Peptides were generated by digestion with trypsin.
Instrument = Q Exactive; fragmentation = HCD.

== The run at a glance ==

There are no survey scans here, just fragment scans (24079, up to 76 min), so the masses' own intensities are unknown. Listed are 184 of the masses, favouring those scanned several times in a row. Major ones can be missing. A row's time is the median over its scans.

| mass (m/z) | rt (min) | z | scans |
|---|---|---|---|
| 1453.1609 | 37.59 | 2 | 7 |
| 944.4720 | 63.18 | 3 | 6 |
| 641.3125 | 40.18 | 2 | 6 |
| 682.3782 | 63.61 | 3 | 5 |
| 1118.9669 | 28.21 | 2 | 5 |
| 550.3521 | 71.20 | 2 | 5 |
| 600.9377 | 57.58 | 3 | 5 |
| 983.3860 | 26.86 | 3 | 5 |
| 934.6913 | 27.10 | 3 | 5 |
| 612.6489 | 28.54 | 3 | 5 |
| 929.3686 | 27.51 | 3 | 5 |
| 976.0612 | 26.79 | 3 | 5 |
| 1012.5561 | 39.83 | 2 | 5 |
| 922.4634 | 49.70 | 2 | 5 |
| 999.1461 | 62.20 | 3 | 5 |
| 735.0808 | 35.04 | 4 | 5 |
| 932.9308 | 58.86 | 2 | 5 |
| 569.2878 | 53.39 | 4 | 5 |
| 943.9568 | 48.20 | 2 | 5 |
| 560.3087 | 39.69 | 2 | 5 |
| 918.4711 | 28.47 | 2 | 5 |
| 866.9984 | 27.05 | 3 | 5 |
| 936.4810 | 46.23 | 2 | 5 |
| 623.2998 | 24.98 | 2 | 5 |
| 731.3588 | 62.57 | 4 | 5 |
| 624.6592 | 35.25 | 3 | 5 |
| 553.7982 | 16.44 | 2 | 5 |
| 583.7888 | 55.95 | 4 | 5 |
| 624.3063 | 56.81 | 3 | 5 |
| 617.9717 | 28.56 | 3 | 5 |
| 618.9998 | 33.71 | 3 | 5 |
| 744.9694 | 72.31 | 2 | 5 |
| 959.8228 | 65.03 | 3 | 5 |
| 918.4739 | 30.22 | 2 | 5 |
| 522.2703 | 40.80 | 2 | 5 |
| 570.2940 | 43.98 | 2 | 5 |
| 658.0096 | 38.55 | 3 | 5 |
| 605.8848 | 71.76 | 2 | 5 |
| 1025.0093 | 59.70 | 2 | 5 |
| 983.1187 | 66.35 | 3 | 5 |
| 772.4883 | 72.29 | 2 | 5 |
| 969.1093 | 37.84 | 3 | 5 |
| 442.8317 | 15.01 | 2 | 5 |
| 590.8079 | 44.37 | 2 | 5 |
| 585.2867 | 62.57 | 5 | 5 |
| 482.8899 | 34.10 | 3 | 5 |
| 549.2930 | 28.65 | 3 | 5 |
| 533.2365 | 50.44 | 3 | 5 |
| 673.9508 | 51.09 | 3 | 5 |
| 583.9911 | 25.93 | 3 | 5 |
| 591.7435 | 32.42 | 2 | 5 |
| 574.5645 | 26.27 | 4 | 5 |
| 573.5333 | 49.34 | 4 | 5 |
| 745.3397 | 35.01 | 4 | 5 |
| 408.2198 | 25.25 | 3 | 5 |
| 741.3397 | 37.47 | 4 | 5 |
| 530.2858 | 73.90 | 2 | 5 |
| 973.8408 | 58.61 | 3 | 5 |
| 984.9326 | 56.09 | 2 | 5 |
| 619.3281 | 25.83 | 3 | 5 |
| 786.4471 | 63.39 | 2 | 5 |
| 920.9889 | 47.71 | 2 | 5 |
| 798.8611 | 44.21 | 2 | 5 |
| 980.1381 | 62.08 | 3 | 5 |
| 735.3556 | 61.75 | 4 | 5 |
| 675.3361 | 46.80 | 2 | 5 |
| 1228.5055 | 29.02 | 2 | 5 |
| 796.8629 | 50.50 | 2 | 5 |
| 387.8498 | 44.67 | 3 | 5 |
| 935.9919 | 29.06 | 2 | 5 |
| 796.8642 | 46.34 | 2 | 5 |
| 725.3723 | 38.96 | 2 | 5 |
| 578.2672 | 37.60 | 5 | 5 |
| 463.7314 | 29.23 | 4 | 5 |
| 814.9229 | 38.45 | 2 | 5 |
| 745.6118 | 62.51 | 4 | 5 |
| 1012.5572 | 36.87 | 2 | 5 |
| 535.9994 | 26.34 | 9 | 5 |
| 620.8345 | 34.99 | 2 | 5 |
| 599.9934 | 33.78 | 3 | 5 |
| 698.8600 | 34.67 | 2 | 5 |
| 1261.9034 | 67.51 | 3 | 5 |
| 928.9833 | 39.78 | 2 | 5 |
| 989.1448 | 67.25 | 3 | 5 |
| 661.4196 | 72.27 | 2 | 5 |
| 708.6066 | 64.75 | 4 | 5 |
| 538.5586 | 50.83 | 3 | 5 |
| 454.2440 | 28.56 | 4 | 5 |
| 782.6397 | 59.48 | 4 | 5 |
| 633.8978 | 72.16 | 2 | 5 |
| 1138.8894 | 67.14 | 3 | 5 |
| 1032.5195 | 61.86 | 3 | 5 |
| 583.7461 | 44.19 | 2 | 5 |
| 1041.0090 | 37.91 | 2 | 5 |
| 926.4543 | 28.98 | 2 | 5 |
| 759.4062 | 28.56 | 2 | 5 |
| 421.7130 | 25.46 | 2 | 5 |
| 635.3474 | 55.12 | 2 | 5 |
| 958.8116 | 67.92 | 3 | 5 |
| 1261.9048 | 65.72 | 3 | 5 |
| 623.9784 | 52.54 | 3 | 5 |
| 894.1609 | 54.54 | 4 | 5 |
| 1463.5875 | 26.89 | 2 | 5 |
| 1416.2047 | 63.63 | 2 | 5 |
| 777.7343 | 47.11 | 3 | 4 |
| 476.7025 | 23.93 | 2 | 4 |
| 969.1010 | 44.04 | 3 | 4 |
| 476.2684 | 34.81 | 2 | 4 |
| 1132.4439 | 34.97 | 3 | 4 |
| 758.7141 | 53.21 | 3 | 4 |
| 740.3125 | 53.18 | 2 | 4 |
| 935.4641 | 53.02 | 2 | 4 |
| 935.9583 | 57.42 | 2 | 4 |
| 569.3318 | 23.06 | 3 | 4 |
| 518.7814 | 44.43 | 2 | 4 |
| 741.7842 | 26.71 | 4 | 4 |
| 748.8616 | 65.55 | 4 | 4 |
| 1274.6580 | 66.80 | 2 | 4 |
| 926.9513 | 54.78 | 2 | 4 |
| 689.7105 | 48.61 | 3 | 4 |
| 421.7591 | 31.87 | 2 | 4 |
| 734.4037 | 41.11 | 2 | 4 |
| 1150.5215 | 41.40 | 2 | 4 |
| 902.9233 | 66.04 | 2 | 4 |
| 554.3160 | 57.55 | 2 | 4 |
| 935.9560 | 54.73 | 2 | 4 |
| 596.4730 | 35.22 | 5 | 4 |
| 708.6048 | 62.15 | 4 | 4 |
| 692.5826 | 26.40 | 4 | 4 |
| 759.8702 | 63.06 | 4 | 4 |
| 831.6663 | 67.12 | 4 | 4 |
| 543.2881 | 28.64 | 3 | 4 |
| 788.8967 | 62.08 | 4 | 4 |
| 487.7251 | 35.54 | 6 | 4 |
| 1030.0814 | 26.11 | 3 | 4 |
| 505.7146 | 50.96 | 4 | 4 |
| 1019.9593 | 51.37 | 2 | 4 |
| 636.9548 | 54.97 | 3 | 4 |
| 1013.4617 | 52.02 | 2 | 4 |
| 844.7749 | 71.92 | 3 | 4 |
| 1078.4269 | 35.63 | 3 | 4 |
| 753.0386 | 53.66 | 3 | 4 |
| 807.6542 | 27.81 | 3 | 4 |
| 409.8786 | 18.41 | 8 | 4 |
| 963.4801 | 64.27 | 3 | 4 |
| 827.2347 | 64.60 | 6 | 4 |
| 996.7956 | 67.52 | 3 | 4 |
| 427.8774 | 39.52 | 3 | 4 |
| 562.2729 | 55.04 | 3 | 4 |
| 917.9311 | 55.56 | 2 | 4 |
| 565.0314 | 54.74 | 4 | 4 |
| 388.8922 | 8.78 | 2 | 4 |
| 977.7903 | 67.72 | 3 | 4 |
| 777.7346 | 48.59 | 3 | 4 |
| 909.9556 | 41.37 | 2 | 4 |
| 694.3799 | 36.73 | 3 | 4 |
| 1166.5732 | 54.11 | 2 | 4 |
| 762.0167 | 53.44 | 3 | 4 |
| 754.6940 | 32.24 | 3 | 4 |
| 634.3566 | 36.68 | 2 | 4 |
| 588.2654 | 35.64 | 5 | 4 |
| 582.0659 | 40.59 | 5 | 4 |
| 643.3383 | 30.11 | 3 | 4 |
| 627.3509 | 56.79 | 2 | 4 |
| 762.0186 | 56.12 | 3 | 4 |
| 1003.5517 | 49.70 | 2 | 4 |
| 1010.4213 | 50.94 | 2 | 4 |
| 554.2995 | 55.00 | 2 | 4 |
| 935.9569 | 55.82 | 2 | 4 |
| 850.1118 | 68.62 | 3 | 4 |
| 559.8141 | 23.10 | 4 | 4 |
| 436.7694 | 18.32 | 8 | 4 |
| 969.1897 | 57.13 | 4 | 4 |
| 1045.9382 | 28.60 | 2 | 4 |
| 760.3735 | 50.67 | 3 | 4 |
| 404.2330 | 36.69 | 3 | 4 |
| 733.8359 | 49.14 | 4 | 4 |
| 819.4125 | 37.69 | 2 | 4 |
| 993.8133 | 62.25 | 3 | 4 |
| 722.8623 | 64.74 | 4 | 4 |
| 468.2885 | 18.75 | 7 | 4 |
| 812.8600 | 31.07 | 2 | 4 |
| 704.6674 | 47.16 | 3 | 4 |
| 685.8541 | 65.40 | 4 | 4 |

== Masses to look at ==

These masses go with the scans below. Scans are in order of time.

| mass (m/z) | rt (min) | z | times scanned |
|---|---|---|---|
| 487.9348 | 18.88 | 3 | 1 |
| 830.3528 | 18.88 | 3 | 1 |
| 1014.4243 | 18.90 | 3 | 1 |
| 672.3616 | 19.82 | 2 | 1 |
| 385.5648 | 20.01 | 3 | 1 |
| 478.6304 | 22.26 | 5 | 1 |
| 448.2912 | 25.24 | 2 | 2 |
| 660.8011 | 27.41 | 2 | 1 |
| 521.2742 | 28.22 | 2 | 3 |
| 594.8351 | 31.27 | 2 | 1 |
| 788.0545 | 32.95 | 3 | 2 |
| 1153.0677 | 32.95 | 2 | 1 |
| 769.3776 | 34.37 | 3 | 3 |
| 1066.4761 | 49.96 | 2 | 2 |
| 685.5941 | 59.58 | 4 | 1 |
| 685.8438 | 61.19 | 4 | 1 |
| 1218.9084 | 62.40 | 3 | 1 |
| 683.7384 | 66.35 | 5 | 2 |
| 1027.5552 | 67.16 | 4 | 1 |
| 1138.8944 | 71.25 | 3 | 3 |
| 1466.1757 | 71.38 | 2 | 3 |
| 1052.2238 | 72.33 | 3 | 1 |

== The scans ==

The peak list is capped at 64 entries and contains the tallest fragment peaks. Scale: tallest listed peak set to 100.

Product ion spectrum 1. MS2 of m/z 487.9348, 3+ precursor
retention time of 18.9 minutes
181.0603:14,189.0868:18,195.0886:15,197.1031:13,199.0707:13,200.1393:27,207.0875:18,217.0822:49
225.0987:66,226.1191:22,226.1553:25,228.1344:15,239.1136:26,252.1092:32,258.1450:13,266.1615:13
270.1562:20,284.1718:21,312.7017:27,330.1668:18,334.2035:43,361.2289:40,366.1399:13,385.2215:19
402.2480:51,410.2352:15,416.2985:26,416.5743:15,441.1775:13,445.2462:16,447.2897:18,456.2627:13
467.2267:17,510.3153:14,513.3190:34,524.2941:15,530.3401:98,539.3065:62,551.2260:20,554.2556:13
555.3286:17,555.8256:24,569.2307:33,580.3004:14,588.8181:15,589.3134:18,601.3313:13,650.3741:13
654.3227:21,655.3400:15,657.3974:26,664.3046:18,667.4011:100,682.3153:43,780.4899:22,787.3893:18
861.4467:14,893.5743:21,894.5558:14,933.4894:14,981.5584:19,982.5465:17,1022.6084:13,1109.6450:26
Explained peaks:
416.2985 y3+ +LRK
530.3401 y4+ +N
667.4011 y5+ +H
334.2035 y5++
780.4899 y6+ +I
893.5743 y7+ +L
447.2897 y7++
1022.6084 y8+ +E
1109.6450 y9+ +S
555.3286 y9++
569.2307 b6+
682.3153 b7+ +L
580.3004 b11++
200.1393 y3-NH3++
513.3190 y4-NH3+
650.3741 y5-NH3+
551.2260 b6-H2O+
664.3046 b7-H2O+
654.3227 a7+
330.1668 internal SEL
467.2267 internal HSEL
Top hit: GASHSELIHNLRK [99%]

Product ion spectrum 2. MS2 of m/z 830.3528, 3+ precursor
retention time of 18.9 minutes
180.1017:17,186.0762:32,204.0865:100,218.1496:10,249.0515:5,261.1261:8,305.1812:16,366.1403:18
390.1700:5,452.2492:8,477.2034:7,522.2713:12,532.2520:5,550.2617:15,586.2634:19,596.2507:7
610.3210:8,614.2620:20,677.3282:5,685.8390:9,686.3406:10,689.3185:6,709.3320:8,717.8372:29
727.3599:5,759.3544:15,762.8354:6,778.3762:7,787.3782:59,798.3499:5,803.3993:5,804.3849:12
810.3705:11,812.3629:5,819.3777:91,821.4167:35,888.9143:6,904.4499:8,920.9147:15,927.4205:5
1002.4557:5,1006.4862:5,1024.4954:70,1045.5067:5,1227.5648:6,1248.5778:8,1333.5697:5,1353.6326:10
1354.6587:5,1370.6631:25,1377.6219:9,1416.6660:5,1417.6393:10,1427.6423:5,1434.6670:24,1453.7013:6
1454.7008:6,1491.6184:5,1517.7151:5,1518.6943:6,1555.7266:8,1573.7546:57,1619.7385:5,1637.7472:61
Explained peaks:
218.1496 y2+ +AK
305.1812 y3+ +S
452.2492 y4+ +F
610.3210 y6+ +GT
821.4167 y8+ +PN
1045.5067 y10+ +SH
261.1261 b2+ +IM[+15.9949]
390.1700 b3+ +E
477.2034 b4+ +S
614.2620 b5+ +H
803.3993 y8-H2O+
804.3849 y8-NH3+
550.2617 b5-CH4SO+
596.2507 b5-H2O+
586.2634 a5+
186.0762 HexNAc-H2O oxonium
204.0865 HexNAc oxonium
366.1403 HexHexNAc oxonium
717.8372 Y0++
819.3777 Y1++
920.9147 Y2++
1434.6670 Y0+
1637.7472 Y1+
Top hit: IM[+15.9949]ESHPN[+1054.3700]GTFSAK [90%]

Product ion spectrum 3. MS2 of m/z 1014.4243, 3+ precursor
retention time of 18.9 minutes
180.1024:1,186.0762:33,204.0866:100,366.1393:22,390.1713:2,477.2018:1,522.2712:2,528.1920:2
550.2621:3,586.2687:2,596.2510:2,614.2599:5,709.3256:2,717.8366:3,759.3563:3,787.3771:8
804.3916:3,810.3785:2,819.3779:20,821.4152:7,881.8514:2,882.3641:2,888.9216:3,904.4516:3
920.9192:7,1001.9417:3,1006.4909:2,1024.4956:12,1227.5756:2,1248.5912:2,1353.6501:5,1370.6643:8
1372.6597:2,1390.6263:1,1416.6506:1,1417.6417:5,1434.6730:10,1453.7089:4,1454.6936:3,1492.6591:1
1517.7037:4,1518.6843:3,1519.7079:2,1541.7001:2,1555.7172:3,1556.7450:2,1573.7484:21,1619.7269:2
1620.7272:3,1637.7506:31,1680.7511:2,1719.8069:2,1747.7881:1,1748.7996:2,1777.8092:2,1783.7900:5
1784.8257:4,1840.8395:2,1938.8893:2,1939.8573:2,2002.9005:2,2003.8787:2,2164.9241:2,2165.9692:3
Explained peaks:
821.4152 y8+
390.1713 b3+ +IM[+15.9949]E
477.2018 b4+ +S
614.2599 b5+ +H
804.3916 y8-NH3+
550.2621 b5-CH4SO+
596.2510 b5-H2O+
586.2687 a5+
186.0762 HexNAc-H2O oxonium
204.0866 HexNAc oxonium
366.1393 HexHexNAc oxonium
528.1920 Hex2HexNAc oxonium
717.8366 Y0++
819.3779 Y1++
920.9192 Y2++
1001.9417 Y3++
1434.6730 Y0+
1637.7506 Y1+
1783.7900 Y1+Fuc+
1840.8395 Y2+
2164.9241 Y4+
Top hit: IM[+15.9949]ESHPN[+1606.5867]GTFSAK [90%]

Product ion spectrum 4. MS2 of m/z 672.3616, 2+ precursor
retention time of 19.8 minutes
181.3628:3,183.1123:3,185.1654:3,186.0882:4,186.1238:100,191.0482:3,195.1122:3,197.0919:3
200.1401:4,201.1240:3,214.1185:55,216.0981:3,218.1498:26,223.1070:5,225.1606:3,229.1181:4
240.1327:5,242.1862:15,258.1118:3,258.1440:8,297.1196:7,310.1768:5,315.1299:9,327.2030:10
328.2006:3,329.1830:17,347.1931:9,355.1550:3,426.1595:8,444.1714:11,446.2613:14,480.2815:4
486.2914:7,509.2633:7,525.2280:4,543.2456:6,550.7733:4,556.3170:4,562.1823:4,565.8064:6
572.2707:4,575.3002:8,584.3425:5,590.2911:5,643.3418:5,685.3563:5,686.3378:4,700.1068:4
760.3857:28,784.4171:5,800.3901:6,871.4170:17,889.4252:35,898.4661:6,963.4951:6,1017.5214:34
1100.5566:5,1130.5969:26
Explained peaks:
218.1498 y2+ +AK
347.1931 y3+ +E
446.2613 y4+ +V
575.3002 y5+ +E
760.3857 y7+ +GQ
889.4252 y8+ +E
1017.5214 y9+ +K
509.2633 y9++
1130.5969 y10+ +L
565.8064 y10++
214.1185 b2+ +NV
327.2030 b3+ +L
584.3425 b5+ +KE
898.4661 b8+ +GQE
200.1401 y2-H2O+
201.1240 y2-NH3+
329.1830 y3-H2O+
685.3563 y6-H2O+
686.3378 y6-NH3+
871.4170 y8-H2O+
197.0919 b2-NH3+
310.1768 b3-NH3+
186.1238 a2+
186.0882 internal GQ
229.1181 internal EV
240.1327 internal KE-H2O
242.1862 internal LK
258.1440 internal KE
297.1196 internal EGQ-H2O
315.1299 internal EGQ
444.1714 internal EGQE
Top hit: NVLKEGQEVEAK [99%]

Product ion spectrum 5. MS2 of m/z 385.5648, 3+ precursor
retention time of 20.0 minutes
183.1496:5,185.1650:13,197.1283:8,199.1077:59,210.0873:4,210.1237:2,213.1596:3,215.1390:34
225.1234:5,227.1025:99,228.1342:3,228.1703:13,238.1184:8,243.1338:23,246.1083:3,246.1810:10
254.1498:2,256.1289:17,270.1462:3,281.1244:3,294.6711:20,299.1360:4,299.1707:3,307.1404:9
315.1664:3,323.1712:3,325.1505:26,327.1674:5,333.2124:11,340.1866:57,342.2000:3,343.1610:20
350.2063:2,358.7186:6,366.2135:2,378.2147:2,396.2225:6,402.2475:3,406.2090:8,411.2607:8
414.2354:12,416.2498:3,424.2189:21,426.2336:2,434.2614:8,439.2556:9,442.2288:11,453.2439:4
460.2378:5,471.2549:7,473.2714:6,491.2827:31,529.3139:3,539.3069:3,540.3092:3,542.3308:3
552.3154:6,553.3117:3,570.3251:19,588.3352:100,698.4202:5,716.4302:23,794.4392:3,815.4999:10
Explained peaks:
246.1810 y2+ +VK
333.2124 y3+ +S
434.2614 y4+ +T
491.2827 y5+ +G
588.3352 y6+ +P
294.6711 y6++
716.4302 y7+ +K
358.7186 y7++
815.4999 y8+ +V
529.3139 y10++ +EL
227.1025 b2+ +PE
340.1866 b3+ +L
439.2556 b4+ +V
228.1703 y2-H2O+
416.2498 y4-H2O+
473.2714 y5-H2O+
570.3251 y6-H2O+
698.4202 y7-H2O+
350.2063 y7-NH3++
199.1077 a2+
411.2607 a4+
185.1650 internal LV-CO
213.1596 internal LV
215.1390 internal EL-CO
225.1234 internal EL-H2O
238.1184 internal PGT-H2O
243.1338 internal EL
246.1083 internal GTS
256.1289 internal PGT
342.2000 internal ELV
343.1610 internal PGTS
442.2288 internal PGTSV
Top hit: PELVKPGTSVK [99%]

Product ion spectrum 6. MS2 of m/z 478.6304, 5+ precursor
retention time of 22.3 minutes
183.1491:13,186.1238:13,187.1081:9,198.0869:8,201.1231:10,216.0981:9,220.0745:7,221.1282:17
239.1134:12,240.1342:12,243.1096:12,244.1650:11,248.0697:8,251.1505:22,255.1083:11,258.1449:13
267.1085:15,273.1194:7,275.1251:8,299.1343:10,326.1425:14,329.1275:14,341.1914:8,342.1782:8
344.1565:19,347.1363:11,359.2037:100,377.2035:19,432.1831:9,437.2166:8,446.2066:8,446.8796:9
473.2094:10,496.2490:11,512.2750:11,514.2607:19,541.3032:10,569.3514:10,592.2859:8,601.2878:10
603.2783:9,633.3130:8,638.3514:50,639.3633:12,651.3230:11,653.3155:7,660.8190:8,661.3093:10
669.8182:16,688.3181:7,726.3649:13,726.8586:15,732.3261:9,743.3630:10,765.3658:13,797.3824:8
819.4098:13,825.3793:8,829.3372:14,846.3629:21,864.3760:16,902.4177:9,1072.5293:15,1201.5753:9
Explained peaks:
377.2035 y3+ +TEK
514.2607 y4+ +H
651.3230 y5+ +H
765.3658 y6+ +N
902.4177 y7+ +H
1072.5293 y9+ +GL
1201.5753 y10+ +E
601.2878 y10++
669.8182 y11++ +H
446.8796 y11+++
726.3649 y12++ +L
819.4098 y14++ +SV
243.1096 b3+ +AGN
344.1565 b4+ +T
258.1449 y2-H2O+
496.2490 y4-H2O+
633.3130 y5-H2O+
592.2859 y10-H2O++
660.8190 y11-H2O++
661.3093 y11-NH3++
326.1425 b4-H2O+
473.2094 b5-H2O+
255.1083 internal GNT-H2O
273.1194 internal GNT
329.1275 internal C[+57.0215]SV-H2O
347.1363 internal C[+57.0215]SV
437.2166 internal LHEG
Top hit: AGNTFTC[+57.0215]SVLHEGLHNHHTEK [99%]

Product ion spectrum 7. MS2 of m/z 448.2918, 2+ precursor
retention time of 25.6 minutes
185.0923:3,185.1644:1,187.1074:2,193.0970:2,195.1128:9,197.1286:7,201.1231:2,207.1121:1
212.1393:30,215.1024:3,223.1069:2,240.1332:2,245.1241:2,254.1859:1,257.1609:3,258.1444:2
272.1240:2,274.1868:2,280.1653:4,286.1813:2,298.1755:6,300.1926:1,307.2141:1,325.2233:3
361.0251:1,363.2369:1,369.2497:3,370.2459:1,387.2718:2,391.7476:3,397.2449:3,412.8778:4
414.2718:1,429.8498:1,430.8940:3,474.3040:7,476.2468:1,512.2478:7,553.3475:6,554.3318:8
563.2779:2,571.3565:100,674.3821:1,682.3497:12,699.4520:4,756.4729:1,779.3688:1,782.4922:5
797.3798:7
Explained peaks:
274.1868 y2+ +VR
387.2718 y3+ +L
474.3040 y4+ +S
571.3565 y5+ +P
286.1813 y5++
699.4520 y6+ +K
756.4729 y7+ +G
197.1286 b2+ +[+26.0157]-LG
325.2233 b3+ +K
257.1609 y2-NH3+
370.2459 y3-NH3+
553.3475 y5-H2O+
554.3318 y5-NH3+
307.2141 b3-H2O+
185.0923 internal PS
201.1231 internal SL
280.1653 internal PSL-H2O
298.1755 internal PSL
300.1926 internal SLV
397.2449 internal PSLV
Top hit: [+26.0157]-LGKPSLVR [70%]

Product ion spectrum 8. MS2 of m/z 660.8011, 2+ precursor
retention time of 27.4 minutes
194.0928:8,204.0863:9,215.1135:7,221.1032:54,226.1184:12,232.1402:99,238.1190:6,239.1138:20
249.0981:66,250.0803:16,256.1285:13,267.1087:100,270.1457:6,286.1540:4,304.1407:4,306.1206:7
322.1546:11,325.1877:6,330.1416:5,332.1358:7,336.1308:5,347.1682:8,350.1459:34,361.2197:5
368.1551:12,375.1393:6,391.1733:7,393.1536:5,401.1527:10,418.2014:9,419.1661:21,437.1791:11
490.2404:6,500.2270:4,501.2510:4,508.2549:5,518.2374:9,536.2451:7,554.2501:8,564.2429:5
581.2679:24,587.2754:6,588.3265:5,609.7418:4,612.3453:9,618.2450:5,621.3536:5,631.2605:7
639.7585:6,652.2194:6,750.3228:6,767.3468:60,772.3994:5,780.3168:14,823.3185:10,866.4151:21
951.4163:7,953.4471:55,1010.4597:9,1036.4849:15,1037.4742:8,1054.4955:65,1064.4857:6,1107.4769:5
Explained peaks:
232.1402 y2+ +GR
347.1682 y3+ +D
418.2014 y4+ +A
581.2679 y5+ +Y
767.3468 y6+ +W
866.4151 y7+ +V
953.4471 y8+ +S
1054.4955 y9+ +T
267.1087 b2+ +EH
368.1551 b3+ +T
215.1135 y2-NH3+
330.1416 y3-NH3+
564.2429 y5-NH3+
750.3228 y6-NH3+
1036.4849 y9-H2O+
1037.4742 y9-NH3+
587.2754 y10-H2O++
249.0981 b2-H2O+
350.1459 b3-H2O+
437.1791 b4-H2O+
536.2451 b5-H2O+
239.1138 a2+
286.1540 internal VW
Top hit: EHTSVWYADGR [99%]

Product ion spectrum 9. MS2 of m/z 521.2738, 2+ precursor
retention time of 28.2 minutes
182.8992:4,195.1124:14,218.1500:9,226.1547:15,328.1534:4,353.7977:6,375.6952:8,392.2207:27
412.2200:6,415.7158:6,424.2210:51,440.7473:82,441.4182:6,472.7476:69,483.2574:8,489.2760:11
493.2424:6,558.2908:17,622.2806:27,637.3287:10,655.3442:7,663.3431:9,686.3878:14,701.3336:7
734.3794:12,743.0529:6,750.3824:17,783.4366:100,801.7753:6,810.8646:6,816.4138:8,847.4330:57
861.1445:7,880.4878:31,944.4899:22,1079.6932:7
Explained peaks:
218.1500 y2+ +AK
493.2424 y4+ +QM[+15.9949]
622.2806 y5+ +E
750.3824 y6+ +K
375.6952 y6++
847.4330 y7+ +P
424.2210 y7++
944.4899 y8+ +P
472.7476 y8++
195.1124 b2+ +PP
558.2908 y5-CH4SO+
686.3878 y6-CH4SO+
783.4366 y7-CH4SO+
392.2207 y7-CH4SO++
880.4878 y8-CH4SO+
440.7473 y8-CH4SO++
489.2760 precursor-CH4SO++
483.2574 internal PKEQ
701.3336 internal PKEQM[+15.9949]A
Top hit: PPPKEQM[+15.9949]AK [99%]

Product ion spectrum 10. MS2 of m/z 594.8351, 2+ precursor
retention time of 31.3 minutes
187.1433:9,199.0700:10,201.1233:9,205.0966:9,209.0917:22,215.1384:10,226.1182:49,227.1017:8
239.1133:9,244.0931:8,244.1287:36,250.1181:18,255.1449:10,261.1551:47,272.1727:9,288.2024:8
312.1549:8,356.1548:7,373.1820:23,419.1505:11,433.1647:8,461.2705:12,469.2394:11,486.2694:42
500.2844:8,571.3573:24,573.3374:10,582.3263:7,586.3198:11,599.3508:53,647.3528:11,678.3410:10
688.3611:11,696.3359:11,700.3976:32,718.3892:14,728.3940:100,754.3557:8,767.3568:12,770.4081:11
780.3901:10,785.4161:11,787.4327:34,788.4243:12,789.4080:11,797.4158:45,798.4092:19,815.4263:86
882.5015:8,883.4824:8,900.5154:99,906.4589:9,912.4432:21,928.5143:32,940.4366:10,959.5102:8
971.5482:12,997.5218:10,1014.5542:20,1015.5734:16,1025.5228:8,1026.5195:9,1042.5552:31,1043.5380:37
Explained peaks:
261.1551 y2+ +NK
461.2705 y4+ +SL
373.1820 b3+ +RSE
486.2694 b4+ +L
599.3508 b5+ +L
728.3940 b6+ +E
815.4263 b7+ +S
928.5143 b8+ +L
1042.5552 b9+ +N
244.1287 y2-NH3+
1014.5542 y9-H2O+
356.1548 b3-NH3+
469.2394 b4-NH3+
582.3263 b5-NH3+
797.4158 b7-H2O+
798.4092 b7-NH3+
1025.5228 b9-NH3+
571.3573 a5+
700.3976 a6+
787.4327 a7+
900.5154 a8+
586.3198 precursor-NH3++
201.1233 internal SL
1026.5195 b9-NH3+ 13C
Top hit: RSELLESLNK [99%]

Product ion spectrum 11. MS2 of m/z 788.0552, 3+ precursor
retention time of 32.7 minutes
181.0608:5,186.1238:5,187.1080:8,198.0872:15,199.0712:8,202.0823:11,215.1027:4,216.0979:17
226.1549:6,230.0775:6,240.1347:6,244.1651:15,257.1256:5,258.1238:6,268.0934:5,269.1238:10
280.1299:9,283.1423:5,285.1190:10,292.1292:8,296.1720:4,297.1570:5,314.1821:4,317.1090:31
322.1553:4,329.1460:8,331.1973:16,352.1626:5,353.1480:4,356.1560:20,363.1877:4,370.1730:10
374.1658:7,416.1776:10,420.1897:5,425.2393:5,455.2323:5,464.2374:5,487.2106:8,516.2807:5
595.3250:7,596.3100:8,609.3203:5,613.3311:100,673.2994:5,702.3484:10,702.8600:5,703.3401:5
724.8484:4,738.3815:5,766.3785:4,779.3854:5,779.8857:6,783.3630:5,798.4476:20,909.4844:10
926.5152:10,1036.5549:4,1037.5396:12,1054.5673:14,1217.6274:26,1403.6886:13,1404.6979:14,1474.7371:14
Explained peaks:
244.1651 y2+ +PK
331.1973 y3+ +S
516.2807 y5+ +GQ
613.3311 y6+ +P
798.4476 y7+ +K[+57.0215]
926.5152 y8+ +Q
1054.5673 y9+ +Q
1217.6274 y10+ +Y
609.3203 y10++
1403.6886 y11+ +W
702.3484 y11++
1474.7371 y12+ +A
374.1658 b4+
226.1549 y2-H2O+
595.3250 y6-H2O+
596.3100 y6-NH3+
909.4844 y8-NH3+
1036.5549 y9-H2O+
1037.5396 y9-NH3+
269.1238 b3-H2O+
356.1560 b4-H2O+
455.2323 b5-H2O+
187.1080 internal SV
198.0872 internal SQ-H2O
202.0823 internal SN
215.1027 internal DV
216.0979 internal SQ
230.0775 internal ND
257.1256 internal QQ
258.1238 internal AW
283.1423 internal PGQ
292.1292 internal YQ
314.1821 internal QK[+57.0215]
317.1090 internal SND
329.1460 internal NDV
370.1730 internal PGQS
416.1776 internal VSND
420.1897 internal YQQ
1404.6979 y11+ 13C
Top hit: ASQSVSNDVAWYQQK[+57.0215]PGQSPK [90%]

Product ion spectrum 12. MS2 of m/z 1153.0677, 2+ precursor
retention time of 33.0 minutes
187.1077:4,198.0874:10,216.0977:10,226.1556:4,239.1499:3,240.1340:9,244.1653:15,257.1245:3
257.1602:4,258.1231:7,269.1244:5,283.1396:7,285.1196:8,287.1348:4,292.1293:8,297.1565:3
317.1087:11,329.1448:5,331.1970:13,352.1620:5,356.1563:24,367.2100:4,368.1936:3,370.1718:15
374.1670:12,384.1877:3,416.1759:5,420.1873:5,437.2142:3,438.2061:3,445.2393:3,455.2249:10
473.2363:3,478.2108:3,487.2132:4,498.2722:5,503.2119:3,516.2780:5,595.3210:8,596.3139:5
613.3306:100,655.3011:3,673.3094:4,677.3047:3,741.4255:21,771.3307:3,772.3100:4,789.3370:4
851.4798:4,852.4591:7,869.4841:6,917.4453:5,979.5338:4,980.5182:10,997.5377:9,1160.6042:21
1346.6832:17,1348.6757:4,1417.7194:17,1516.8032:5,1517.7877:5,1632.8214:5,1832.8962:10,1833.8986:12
Against scan 11, this peptide measures about 57.02 Da lighter. Recurring here: scan 11's b4+, y2+, y3+, y5+ and y6+. Moved by the same mass: that scan's y7+ to 741.4255, y8+ to 869.4841, y9+ to 997.5377, y10+ to 1160.6042, y11+ to 1346.6832.
Explained peaks:
244.1653 y2+ +PK
331.1970 y3+ +S
516.2780 y5+ +GQ
613.3306 y6+ +P
741.4255 y7+ +K
869.4841 y8+ +Q
997.5377 y9+ +Q
1160.6042 y10+ +Y
1346.6832 y11+ +W
1417.7194 y12+ +A
1516.8032 y13+ +V
1832.8962 y16+ +SND
287.1348 b3+ +ASQ
374.1670 b4+ +S
473.2363 b5+ +V
789.3370 b8+ +SND
226.1556 y2-H2O+
498.2722 y5-H2O+
595.3210 y6-H2O+
851.4798 y8-H2O+
852.4591 y8-NH3+
979.5338 y9-H2O+
980.5182 y9-NH3+
269.1244 b3-H2O+
356.1563 b4-H2O+
455.2249 b5-H2O+
771.3307 b8-H2O+
772.3100 b8-NH3+
445.2393 a5+
187.1077 internal SV
198.0874 internal SQ-H2O
216.0977 internal SQ
257.1245 internal QQ
257.1602 internal QK
258.1231 internal AW
283.1396 internal PGQ
292.1293 internal YQ
317.1087 internal SND
329.1448 internal NDV
370.1718 internal PGQS
416.1759 internal VSND
420.1873 internal YQQ
478.2108 internal WYQ
1833.8986 y16+ 13C
Top hit: ASQSVSNDVAWYQQKPGQSPK [99%]

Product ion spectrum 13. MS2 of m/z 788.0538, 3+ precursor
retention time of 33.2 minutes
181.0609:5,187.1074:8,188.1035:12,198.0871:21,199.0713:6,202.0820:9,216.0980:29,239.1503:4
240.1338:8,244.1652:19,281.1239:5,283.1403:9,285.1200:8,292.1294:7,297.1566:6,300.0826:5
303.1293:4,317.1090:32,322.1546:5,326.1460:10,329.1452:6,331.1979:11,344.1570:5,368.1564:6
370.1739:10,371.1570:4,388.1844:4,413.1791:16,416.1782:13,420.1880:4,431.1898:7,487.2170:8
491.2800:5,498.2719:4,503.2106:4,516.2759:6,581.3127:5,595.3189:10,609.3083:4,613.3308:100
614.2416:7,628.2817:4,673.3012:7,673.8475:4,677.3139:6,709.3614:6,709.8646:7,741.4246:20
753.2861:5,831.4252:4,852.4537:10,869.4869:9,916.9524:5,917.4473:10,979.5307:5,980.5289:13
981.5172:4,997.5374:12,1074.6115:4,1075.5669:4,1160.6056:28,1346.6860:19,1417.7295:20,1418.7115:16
Same precursor as scan 11 and at about the same time. A modification may sit on another residue here, which would move the fragments between the two sites. Shared peaks include scan 11's y2+, y3+, y5+ and y6+.
Explained peaks:
244.1652 y2+ +PK
331.1979 y3+ +S
516.2759 y5+ +GQ
613.3308 y6+ +P
741.4246 y7+ +K
869.4869 y8+ +Q
997.5374 y9+ +Q
1160.6056 y10+ +Y
1346.6860 y11+ +W
673.8475 y11++
1417.7295 y12+ +A
709.3614 y12++
916.9524 y16++
216.0980 b2+ +[+57.0215]-AS
344.1570 b3+ +Q
431.1898 b4+ +S
498.2719 y5-H2O+
595.3189 y6-H2O+
852.4537 y8-NH3+
979.5307 y9-H2O+
980.5289 y9-NH3+
198.0871 b2-H2O+
326.1460 b3-H2O+
413.1791 b4-H2O+
188.1035 a2+
187.1074 internal SV
202.0820 internal SN
283.1403 internal PGQ
285.1200 internal SQS-H2O
292.1294 internal YQ
303.1293 internal SQS
317.1090 internal SND
329.1452 internal NDV
370.1739 internal PGQS
388.1844 internal SVSN
416.1782 internal VSND
420.1880 internal YQQ
709.8646 y12++ 13C
917.4473 y16++ 13C
Top hit: [+57.0215]-ASQSVSNDVAWYQQKPGQSPK [75%]

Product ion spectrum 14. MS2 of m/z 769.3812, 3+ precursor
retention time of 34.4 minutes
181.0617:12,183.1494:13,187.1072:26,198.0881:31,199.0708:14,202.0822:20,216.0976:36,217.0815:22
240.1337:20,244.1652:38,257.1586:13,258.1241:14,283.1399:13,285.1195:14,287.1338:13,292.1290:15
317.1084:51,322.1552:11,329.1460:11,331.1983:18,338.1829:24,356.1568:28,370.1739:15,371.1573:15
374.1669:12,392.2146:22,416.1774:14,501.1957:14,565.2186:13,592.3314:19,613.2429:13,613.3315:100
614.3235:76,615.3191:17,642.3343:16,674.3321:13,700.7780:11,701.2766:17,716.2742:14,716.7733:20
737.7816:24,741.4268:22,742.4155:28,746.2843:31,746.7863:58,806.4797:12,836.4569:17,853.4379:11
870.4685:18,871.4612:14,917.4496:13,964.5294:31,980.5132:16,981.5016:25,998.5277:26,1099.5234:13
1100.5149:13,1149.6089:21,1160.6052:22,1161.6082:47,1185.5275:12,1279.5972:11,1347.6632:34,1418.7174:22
Relative to scan 12, this peptide measures about 1.00 Da heavier. Recurring here: scan 12's b3+, b4+, y2+, y3+, y6+ and y7+. Moved by the same mass: scan 12's y8+ to 870.4685, y9+ to 998.5277, y10+ to 1161.6082, y11+ to 1347.6632, y12+ to 1418.7174.
Explained peaks:
244.1652 y2+ +PK
331.1983 y3+ +S
613.3315 y6+ +PGQ
741.4268 y7+ +K
870.4685 y8+ +Q[+0.9840]
998.5277 y9+ +Q
1161.6082 y10+ +Y
1347.6632 y11+ +W
674.3321 y11++
1418.7174 y12+ +A
917.4496 y16++
287.1338 b3+ +ASQ
374.1669 b4+ +S
853.4379 y8-NH3+
980.5132 y9-H2O+
981.5016 y9-NH3+
356.1568 b4-H2O+
283.1399 internal PGQ
317.1084 internal SND
329.1460 internal NDV
370.1739 internal PGQS
416.1774 internal VSND
Top hit: ASQSVSNDVAWYQQ[+0.9840]KPGQSPK [55%]; else ASQSVSNDVAWYQQKPGQ[+0.9840]SPK [30%]

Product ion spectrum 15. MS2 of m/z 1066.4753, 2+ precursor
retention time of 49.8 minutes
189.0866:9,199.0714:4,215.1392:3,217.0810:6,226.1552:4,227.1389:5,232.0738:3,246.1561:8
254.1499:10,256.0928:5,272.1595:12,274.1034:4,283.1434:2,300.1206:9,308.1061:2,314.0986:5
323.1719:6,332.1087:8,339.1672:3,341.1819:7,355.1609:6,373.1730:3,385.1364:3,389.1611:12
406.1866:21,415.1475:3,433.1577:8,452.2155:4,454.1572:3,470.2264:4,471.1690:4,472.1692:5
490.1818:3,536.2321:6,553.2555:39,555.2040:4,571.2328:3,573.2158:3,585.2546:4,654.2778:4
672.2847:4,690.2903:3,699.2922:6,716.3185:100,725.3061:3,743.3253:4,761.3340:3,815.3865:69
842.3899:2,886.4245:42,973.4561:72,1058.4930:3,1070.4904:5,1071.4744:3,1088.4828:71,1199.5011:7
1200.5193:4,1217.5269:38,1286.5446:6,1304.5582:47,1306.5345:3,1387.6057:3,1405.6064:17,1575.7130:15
Explained peaks:
246.1561 y2+ +AR
406.1866 y3+ +C[+57.0215]
553.2555 y4+ +F
716.3185 y5+ +Y
815.3865 y6+ +V
886.4245 y7+ +A
973.4561 y8+ +S
1088.4828 y9+ +D
1217.5269 y10+ +E
1304.5582 y11+ +S
1405.6064 y12+ +T
389.1611 y3-NH3+
536.2321 y4-NH3+
699.2922 y5-NH3+
1286.5446 y11-H2O+
1387.6057 y12-H2O+
189.0866 internal TS
199.0714 internal SE-H2O
215.1392 internal LT
217.0810 internal SE
232.0738 internal C[+57.0215]A
256.0928 internal DSA-H2O
274.1034 internal DSA
308.1061 internal FC[+57.0215]
314.0986 internal SED-H2O
332.1087 internal SED
373.1730 internal DSAV
433.1577 internal TSED
471.1690 internal YFC[+57.0215]
Top hit: M[+15.9949]ELHSLTSEDSAVYFC[+57.0215]AR [95%]

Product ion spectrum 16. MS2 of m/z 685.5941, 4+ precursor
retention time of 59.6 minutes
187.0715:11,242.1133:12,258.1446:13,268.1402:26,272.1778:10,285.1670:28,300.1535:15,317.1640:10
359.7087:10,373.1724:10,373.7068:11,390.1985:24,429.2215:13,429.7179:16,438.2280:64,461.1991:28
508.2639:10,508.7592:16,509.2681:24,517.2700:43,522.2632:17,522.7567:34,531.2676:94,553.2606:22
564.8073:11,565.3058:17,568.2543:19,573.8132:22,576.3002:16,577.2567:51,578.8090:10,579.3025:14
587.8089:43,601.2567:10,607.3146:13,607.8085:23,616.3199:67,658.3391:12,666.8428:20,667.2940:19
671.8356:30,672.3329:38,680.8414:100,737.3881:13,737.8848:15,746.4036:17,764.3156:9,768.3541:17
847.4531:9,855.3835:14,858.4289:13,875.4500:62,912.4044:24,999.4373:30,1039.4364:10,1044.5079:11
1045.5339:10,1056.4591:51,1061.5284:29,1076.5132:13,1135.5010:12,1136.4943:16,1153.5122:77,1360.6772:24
Explained peaks:
390.1985 y3+ +NEK
553.2606 y4+ +Y
768.3541 y6+ +TN
855.3835 y7+ +S
912.4044 y8+ +G
999.4373 y9+ +S
1056.4591 y10+ +G
1153.5122 y11+ +P
577.2567 y11++
285.1670 b2+ +QR
576.3002 b5+ +PGH
317.1640 b6++ +G
746.4036 b7+ +L
373.7068 b7++
875.4500 b8+ +E
438.2280 b8++
1061.5284 b9+ +W
531.2676 b9++
587.8089 b10++ +I
616.3199 b11++ +G
1360.6772 b12+ +E
680.8414 b12++
737.3881 b13++ +I
258.1446 y2-H2O+
373.1724 y3-NH3+
1039.4364 y10-NH3+
1135.5010 y11-H2O+
1136.4943 y11-NH3+
568.2543 y11-H2O++
268.1402 b2-NH3+
858.4289 b8-NH3+
429.2215 b8-H2O++
429.7179 b8-NH3++
1044.5079 b9-NH3+
522.2632 b9-H2O++
522.7567 b9-NH3++
578.8090 b10-H2O++
607.3146 b11-H2O++
607.8085 b11-NH3++
671.8356 b12-H2O++
672.3329 b12-NH3++
847.4531 a8+
187.0715 internal GE
242.1133 internal PGS
300.1535 internal GLE
737.8848 b13++ 13C
Top hit: QRPGHGLEWIGEILPGSGSTNYNEK [99%]

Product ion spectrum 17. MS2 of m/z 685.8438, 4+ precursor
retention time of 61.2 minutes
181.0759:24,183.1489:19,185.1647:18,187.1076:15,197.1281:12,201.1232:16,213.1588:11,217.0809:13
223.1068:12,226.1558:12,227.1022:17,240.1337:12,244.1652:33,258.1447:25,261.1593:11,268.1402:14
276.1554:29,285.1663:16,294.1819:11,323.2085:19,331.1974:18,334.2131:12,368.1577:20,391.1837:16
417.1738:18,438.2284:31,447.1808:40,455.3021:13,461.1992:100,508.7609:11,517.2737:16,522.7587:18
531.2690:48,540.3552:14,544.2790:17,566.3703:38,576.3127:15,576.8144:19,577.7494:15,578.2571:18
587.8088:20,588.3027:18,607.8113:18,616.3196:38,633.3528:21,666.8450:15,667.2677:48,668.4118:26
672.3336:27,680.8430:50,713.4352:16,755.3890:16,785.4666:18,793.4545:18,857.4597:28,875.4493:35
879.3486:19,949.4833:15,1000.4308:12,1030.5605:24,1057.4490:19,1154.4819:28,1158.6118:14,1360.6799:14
Relative to scan 16, the neutral mass is about 1.00 Da heavier. Shared peaks include scan 16's b2+, b8+, b8++, b9++, b10++, b11++, b12+ and b12++. Moved by the same mass, divided by the ion's charge: scan 16's y9+ to 1000.4308, y10+ to 1057.4490, y11++ to 577.7494.
Explained peaks:
276.1554 y2+ +EK
391.1837 y3+ +N[+0.9840]
1000.4308 y9+
1057.4490 y10+ +G
1154.4819 y11+ +P
577.7494 y11++
285.1663 b2+ +QR
875.4493 b8+
438.2284 b8++
531.2690 b9++ +W
587.8088 b10++ +I
616.3196 b11++ +G
1360.6799 b12+ +E
680.8430 b12++
258.1447 y2-H2O+
268.1402 b2-NH3+
522.7587 b9-NH3++
607.8113 b11-NH3++
672.3336 b12-NH3++
Top hit: QRPGHGLEWIGEILPGSGSTNYN[+0.9840]EK [80%]; else QRPGHGLEWIGEILPGSGSTN[+0.9840]YNEK [5%]

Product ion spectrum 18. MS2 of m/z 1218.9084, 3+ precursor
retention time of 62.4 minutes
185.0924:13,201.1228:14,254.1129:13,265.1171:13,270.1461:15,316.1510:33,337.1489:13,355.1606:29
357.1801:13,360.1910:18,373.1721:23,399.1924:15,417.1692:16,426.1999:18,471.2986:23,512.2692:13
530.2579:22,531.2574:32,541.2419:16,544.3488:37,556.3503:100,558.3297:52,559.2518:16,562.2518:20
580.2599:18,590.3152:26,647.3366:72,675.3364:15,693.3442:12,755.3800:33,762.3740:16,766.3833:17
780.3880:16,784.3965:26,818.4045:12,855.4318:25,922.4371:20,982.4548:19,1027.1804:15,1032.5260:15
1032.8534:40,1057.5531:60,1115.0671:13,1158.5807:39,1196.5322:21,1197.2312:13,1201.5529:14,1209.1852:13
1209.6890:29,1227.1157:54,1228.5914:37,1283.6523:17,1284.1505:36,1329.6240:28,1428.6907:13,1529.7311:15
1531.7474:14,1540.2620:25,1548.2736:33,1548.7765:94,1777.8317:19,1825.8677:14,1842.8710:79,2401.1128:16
Explained peaks:
1777.8317 y16+
357.1801 b3+ +VQE
780.3880 b14++
Top hit: VQEAQKSQTEEITSTTDSVYTGGTEVM[+15.9949]VPSFC[+57.0215]K via the M+1 peak [60%]

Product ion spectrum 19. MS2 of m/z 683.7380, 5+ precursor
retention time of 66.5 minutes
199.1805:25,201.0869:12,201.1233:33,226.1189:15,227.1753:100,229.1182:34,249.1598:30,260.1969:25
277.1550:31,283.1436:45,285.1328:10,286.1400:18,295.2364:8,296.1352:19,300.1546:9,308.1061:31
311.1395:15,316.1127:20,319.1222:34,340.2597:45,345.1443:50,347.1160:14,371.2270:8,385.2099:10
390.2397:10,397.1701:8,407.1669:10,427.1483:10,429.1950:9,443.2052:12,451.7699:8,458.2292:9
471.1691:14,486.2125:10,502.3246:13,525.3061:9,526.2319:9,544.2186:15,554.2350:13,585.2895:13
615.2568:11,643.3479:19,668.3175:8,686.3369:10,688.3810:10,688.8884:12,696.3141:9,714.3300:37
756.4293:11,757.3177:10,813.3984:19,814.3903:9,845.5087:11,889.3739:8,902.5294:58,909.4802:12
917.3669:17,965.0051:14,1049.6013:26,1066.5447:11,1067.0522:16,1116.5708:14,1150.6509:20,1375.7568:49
Explained peaks:
260.1969 y2+ +IK
502.3246 y4+ +LE
845.5087 y8+
902.5294 y9+ +G
451.7699 y9++
1049.6013 y10+ +F
525.3061 y10++
1150.6509 y11+ +T
229.1182 b2+ +VE
300.1546 b3+ +A
429.1950 b4+ +E
544.2186 b5+ +D
714.3300 b7+ +LG
813.3984 b8+ +V
371.2270 y3-H2O+
696.3141 b7-H2O+
201.1233 a2+
686.3369 a7+
286.1400 internal DLG
316.1127 internal AED
385.2099 internal DLGV
471.1691 internal YC[+57.0215]F
Top hit: VEAEDLGVYYC[+57.0215]FQGSHFPYTFGGGTKLEIK via the M+2 peak [90%]

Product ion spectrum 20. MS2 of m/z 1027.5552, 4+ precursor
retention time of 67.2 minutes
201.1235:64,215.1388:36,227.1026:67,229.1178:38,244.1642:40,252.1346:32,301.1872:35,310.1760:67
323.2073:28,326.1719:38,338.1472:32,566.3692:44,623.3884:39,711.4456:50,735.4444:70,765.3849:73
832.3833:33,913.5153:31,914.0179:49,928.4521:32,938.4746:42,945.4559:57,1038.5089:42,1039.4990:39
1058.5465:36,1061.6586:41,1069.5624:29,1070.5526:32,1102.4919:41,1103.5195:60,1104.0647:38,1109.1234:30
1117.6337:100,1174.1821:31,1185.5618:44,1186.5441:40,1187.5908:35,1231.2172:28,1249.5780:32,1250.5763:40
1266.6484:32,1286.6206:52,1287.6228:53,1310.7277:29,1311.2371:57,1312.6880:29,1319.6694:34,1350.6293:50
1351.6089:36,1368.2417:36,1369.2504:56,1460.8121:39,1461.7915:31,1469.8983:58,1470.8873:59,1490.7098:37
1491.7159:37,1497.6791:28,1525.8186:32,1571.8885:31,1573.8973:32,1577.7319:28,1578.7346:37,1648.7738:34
Explained peaks:
310.1760 y2+ +YK
1469.8983 y12+
735.4444 y12++
1117.6337 y19++
1174.1821 y20++ +L
1310.7277 y22++ +C[+57.0215]I
1368.2417 y23++ +D
832.3833 b9+
945.4559 b10+ +L
1058.5465 b11+ +L
1187.5908 b12+ +E
1109.1234 y19-NH3++
227.1026 b2-NH3+
928.4521 b10-NH3+
1311.2371 y22++ 13C
Top hit: KDGNASGTTLLEALDC[+57.0215]ILPPTRPTDKPLRLPLQDVYK via the M+1 peak [35%]

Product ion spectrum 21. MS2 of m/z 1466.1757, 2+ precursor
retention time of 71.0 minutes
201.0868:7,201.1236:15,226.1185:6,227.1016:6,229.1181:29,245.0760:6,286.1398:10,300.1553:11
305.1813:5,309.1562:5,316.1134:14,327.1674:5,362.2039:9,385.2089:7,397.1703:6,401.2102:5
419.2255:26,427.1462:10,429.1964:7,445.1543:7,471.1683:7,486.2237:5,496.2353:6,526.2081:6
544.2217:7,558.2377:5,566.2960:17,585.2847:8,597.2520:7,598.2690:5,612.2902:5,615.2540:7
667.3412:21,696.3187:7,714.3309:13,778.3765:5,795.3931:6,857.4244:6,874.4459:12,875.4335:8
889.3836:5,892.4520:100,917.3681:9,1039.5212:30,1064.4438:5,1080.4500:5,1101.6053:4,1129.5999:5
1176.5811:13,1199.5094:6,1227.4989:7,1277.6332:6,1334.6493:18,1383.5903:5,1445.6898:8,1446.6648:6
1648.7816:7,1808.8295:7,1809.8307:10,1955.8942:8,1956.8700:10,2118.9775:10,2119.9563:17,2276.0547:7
Explained peaks:
305.1813 y3+ +GTK
362.2039 y4+ +G
419.2255 y5+ +G
566.2960 y6+ +F
667.3412 y7+ +T
229.1181 b2+ +VE
300.1553 b3+ +A
429.1964 b4+ +E
544.2217 b5+ +D
714.3309 b7+ +LG
401.2102 y5-H2O+
696.3187 b7-H2O+
795.3931 b8-H2O+
1383.5903 b25-NH3++
201.1236 a2+
286.1398 internal DLG
316.1134 internal AED
385.2089 internal DLGV
445.1543 internal EAED
471.1683 internal YC[+57.0215]F
Top hit: VEAEDLGVYYC[+57.0215]FQGSHFPYTFGGGTK via the M+2 peak [90%]

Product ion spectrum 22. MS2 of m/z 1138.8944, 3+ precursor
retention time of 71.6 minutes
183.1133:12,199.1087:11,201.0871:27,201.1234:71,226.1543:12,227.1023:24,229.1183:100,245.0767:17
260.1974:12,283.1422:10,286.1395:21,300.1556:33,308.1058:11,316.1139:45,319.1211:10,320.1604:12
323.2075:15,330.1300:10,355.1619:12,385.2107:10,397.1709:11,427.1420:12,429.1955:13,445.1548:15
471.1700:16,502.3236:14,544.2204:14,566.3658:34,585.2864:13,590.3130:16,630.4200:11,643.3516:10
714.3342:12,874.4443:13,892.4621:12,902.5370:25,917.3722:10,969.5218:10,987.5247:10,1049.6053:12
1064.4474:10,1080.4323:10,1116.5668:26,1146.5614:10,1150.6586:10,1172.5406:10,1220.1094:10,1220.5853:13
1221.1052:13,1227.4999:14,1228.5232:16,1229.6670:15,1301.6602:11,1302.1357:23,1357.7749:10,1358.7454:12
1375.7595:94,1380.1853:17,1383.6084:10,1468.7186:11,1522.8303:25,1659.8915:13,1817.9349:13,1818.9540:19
Explained peaks:
260.1974 y2+ +IK
502.3236 y4+ +LE
630.4200 y5+ +K
902.5370 y9+
1049.6053 y10+ +F
1150.6586 y11+ +T
229.1183 b2+ +VE
300.1556 b3+ +A
429.1955 b4+ +E
544.2204 b5+ +D
714.3342 b7+ +LG
1383.6084 b25-NH3++
201.1234 a2+
286.1395 internal DLG
316.1139 internal AED
320.1604 internal GVY
330.1300 internal EAE
385.2107 internal DLGV
445.1548 internal EAED
471.1700 internal YC[+57.0215]F
Top hit: VEAEDLGVYYC[+57.0215]FQGSHFPYTFGGGTKLEIK via the M+2 peak [85%]

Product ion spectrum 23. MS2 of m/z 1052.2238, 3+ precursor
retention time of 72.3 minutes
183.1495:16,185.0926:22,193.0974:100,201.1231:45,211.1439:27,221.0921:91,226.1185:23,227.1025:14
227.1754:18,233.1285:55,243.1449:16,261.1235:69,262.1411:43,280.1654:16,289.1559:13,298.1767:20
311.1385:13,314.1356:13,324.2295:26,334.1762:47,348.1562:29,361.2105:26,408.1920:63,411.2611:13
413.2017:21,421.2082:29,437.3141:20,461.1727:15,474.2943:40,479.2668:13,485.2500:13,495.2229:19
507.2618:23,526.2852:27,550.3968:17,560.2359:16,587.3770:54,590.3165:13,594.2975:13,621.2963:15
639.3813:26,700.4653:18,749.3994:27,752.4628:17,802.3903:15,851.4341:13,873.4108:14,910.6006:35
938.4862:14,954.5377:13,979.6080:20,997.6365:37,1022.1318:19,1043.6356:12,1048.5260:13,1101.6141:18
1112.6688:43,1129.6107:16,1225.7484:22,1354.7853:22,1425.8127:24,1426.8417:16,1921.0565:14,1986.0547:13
Explained peaks:
262.1411 y2+ +DK
361.2105 y3+ +V
474.2943 y4+ +L
587.3770 y5+ +L
700.4653 y6+ +I
910.6006 y8+ +PL
997.6365 y9+ +S
1112.6688 y10+ +D
1225.7484 y11+ +L
1354.7853 y12+ +E
1425.8127 y13+ +A
221.0921 b2+ +GY
334.1762 b3+ +L
421.2082 b4+ +S
979.6080 y9-H2O+
193.0974 a2+
280.1654 internal LSP-H2O
298.1767 internal LSP
324.2295 internal PLI
348.1562 internal SPY
408.1920 internal PYF
411.2611 internal SPLI
413.2017 internal LDSP
437.3141 internal PLIL
495.2229 internal SPYF
507.2618 internal PYFV
550.3968 internal PLILL
Top hit: GYLSPYFVN[+0.9840]KPETMVAELDSPLILLVDK via the M+2 peak [75%]; else GYLSPYFVNKPETMVAELDSPLILLVDK via the M+3 peak [15%]

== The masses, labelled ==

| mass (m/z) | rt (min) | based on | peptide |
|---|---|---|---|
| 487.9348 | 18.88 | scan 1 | GASHSELIHNLRK |
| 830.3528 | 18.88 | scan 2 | IM[+15.9949]ESHPN[+1054.3700]GTFSAK |
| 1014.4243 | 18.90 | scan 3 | IM[+15.9949]ESHPN[+1606.5867]GTFSAK |
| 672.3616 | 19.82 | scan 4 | NVLKEGQEVEAK |
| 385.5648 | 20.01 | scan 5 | PELVKPGTSVK |
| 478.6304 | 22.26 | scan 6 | AGNTFTC[+57.0215]SVLHEGLHNHHTEK |
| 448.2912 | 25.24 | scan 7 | [+26.0157]-LGKPSLVR (uncertain) |
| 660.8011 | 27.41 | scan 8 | EHTSVWYADGR |
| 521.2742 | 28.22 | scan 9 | PPPKEQM[+15.9949]AK |
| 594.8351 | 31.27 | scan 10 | RSELLESLNK |
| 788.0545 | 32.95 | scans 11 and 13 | ASQSVSNDVAWYQQK[+57.0215]PGQSPK |
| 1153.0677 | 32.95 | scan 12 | ASQSVSNDVAWYQQKPGQSPK |
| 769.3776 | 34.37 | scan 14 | ASQSVSNDVAWYQQ[+0.9840]KPGQSPK (site uncertain) |
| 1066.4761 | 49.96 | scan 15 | M[+15.9949]ELHSLTSEDSAVYFC[+57.0215]AR |
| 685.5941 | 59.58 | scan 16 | QRPGHGLEWIGEILPGSGSTNYNEK |
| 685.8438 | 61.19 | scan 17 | QRPGHGLEWIGEILPGSGSTNYN[+0.9840]EK (site uncertain) |
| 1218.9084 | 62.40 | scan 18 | VQEAQKSQTEEITSTTDSVYTGGTEVM[+15.9949]VPSFC[+57.0215]K via the M+1 peak (uncertain) |
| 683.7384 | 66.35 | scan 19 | VEAEDLGVYYC[+57.0215]FQGSHFPYTFGGGTKLEIK via the M+2 peak |
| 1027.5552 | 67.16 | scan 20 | KDGNASGTTLLEALDC[+57.0215]ILPPTRPTDKPLRLPLQDVYK via the M+1 peak (only a guess) |
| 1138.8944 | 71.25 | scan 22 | VEAEDLGVYYC[+57.0215]FQGSHFPYTFGGGTKLEIK via the M+2 peak |
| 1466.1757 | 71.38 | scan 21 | VEAEDLGVYYC[+57.0215]FQGSHFPYTFGGGTK via the M+2 peak |
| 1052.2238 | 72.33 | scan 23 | GYLSPYFVN[+0.9840]KPETMVAELDSPLILLVDK via the M+2 peak (uncertain) |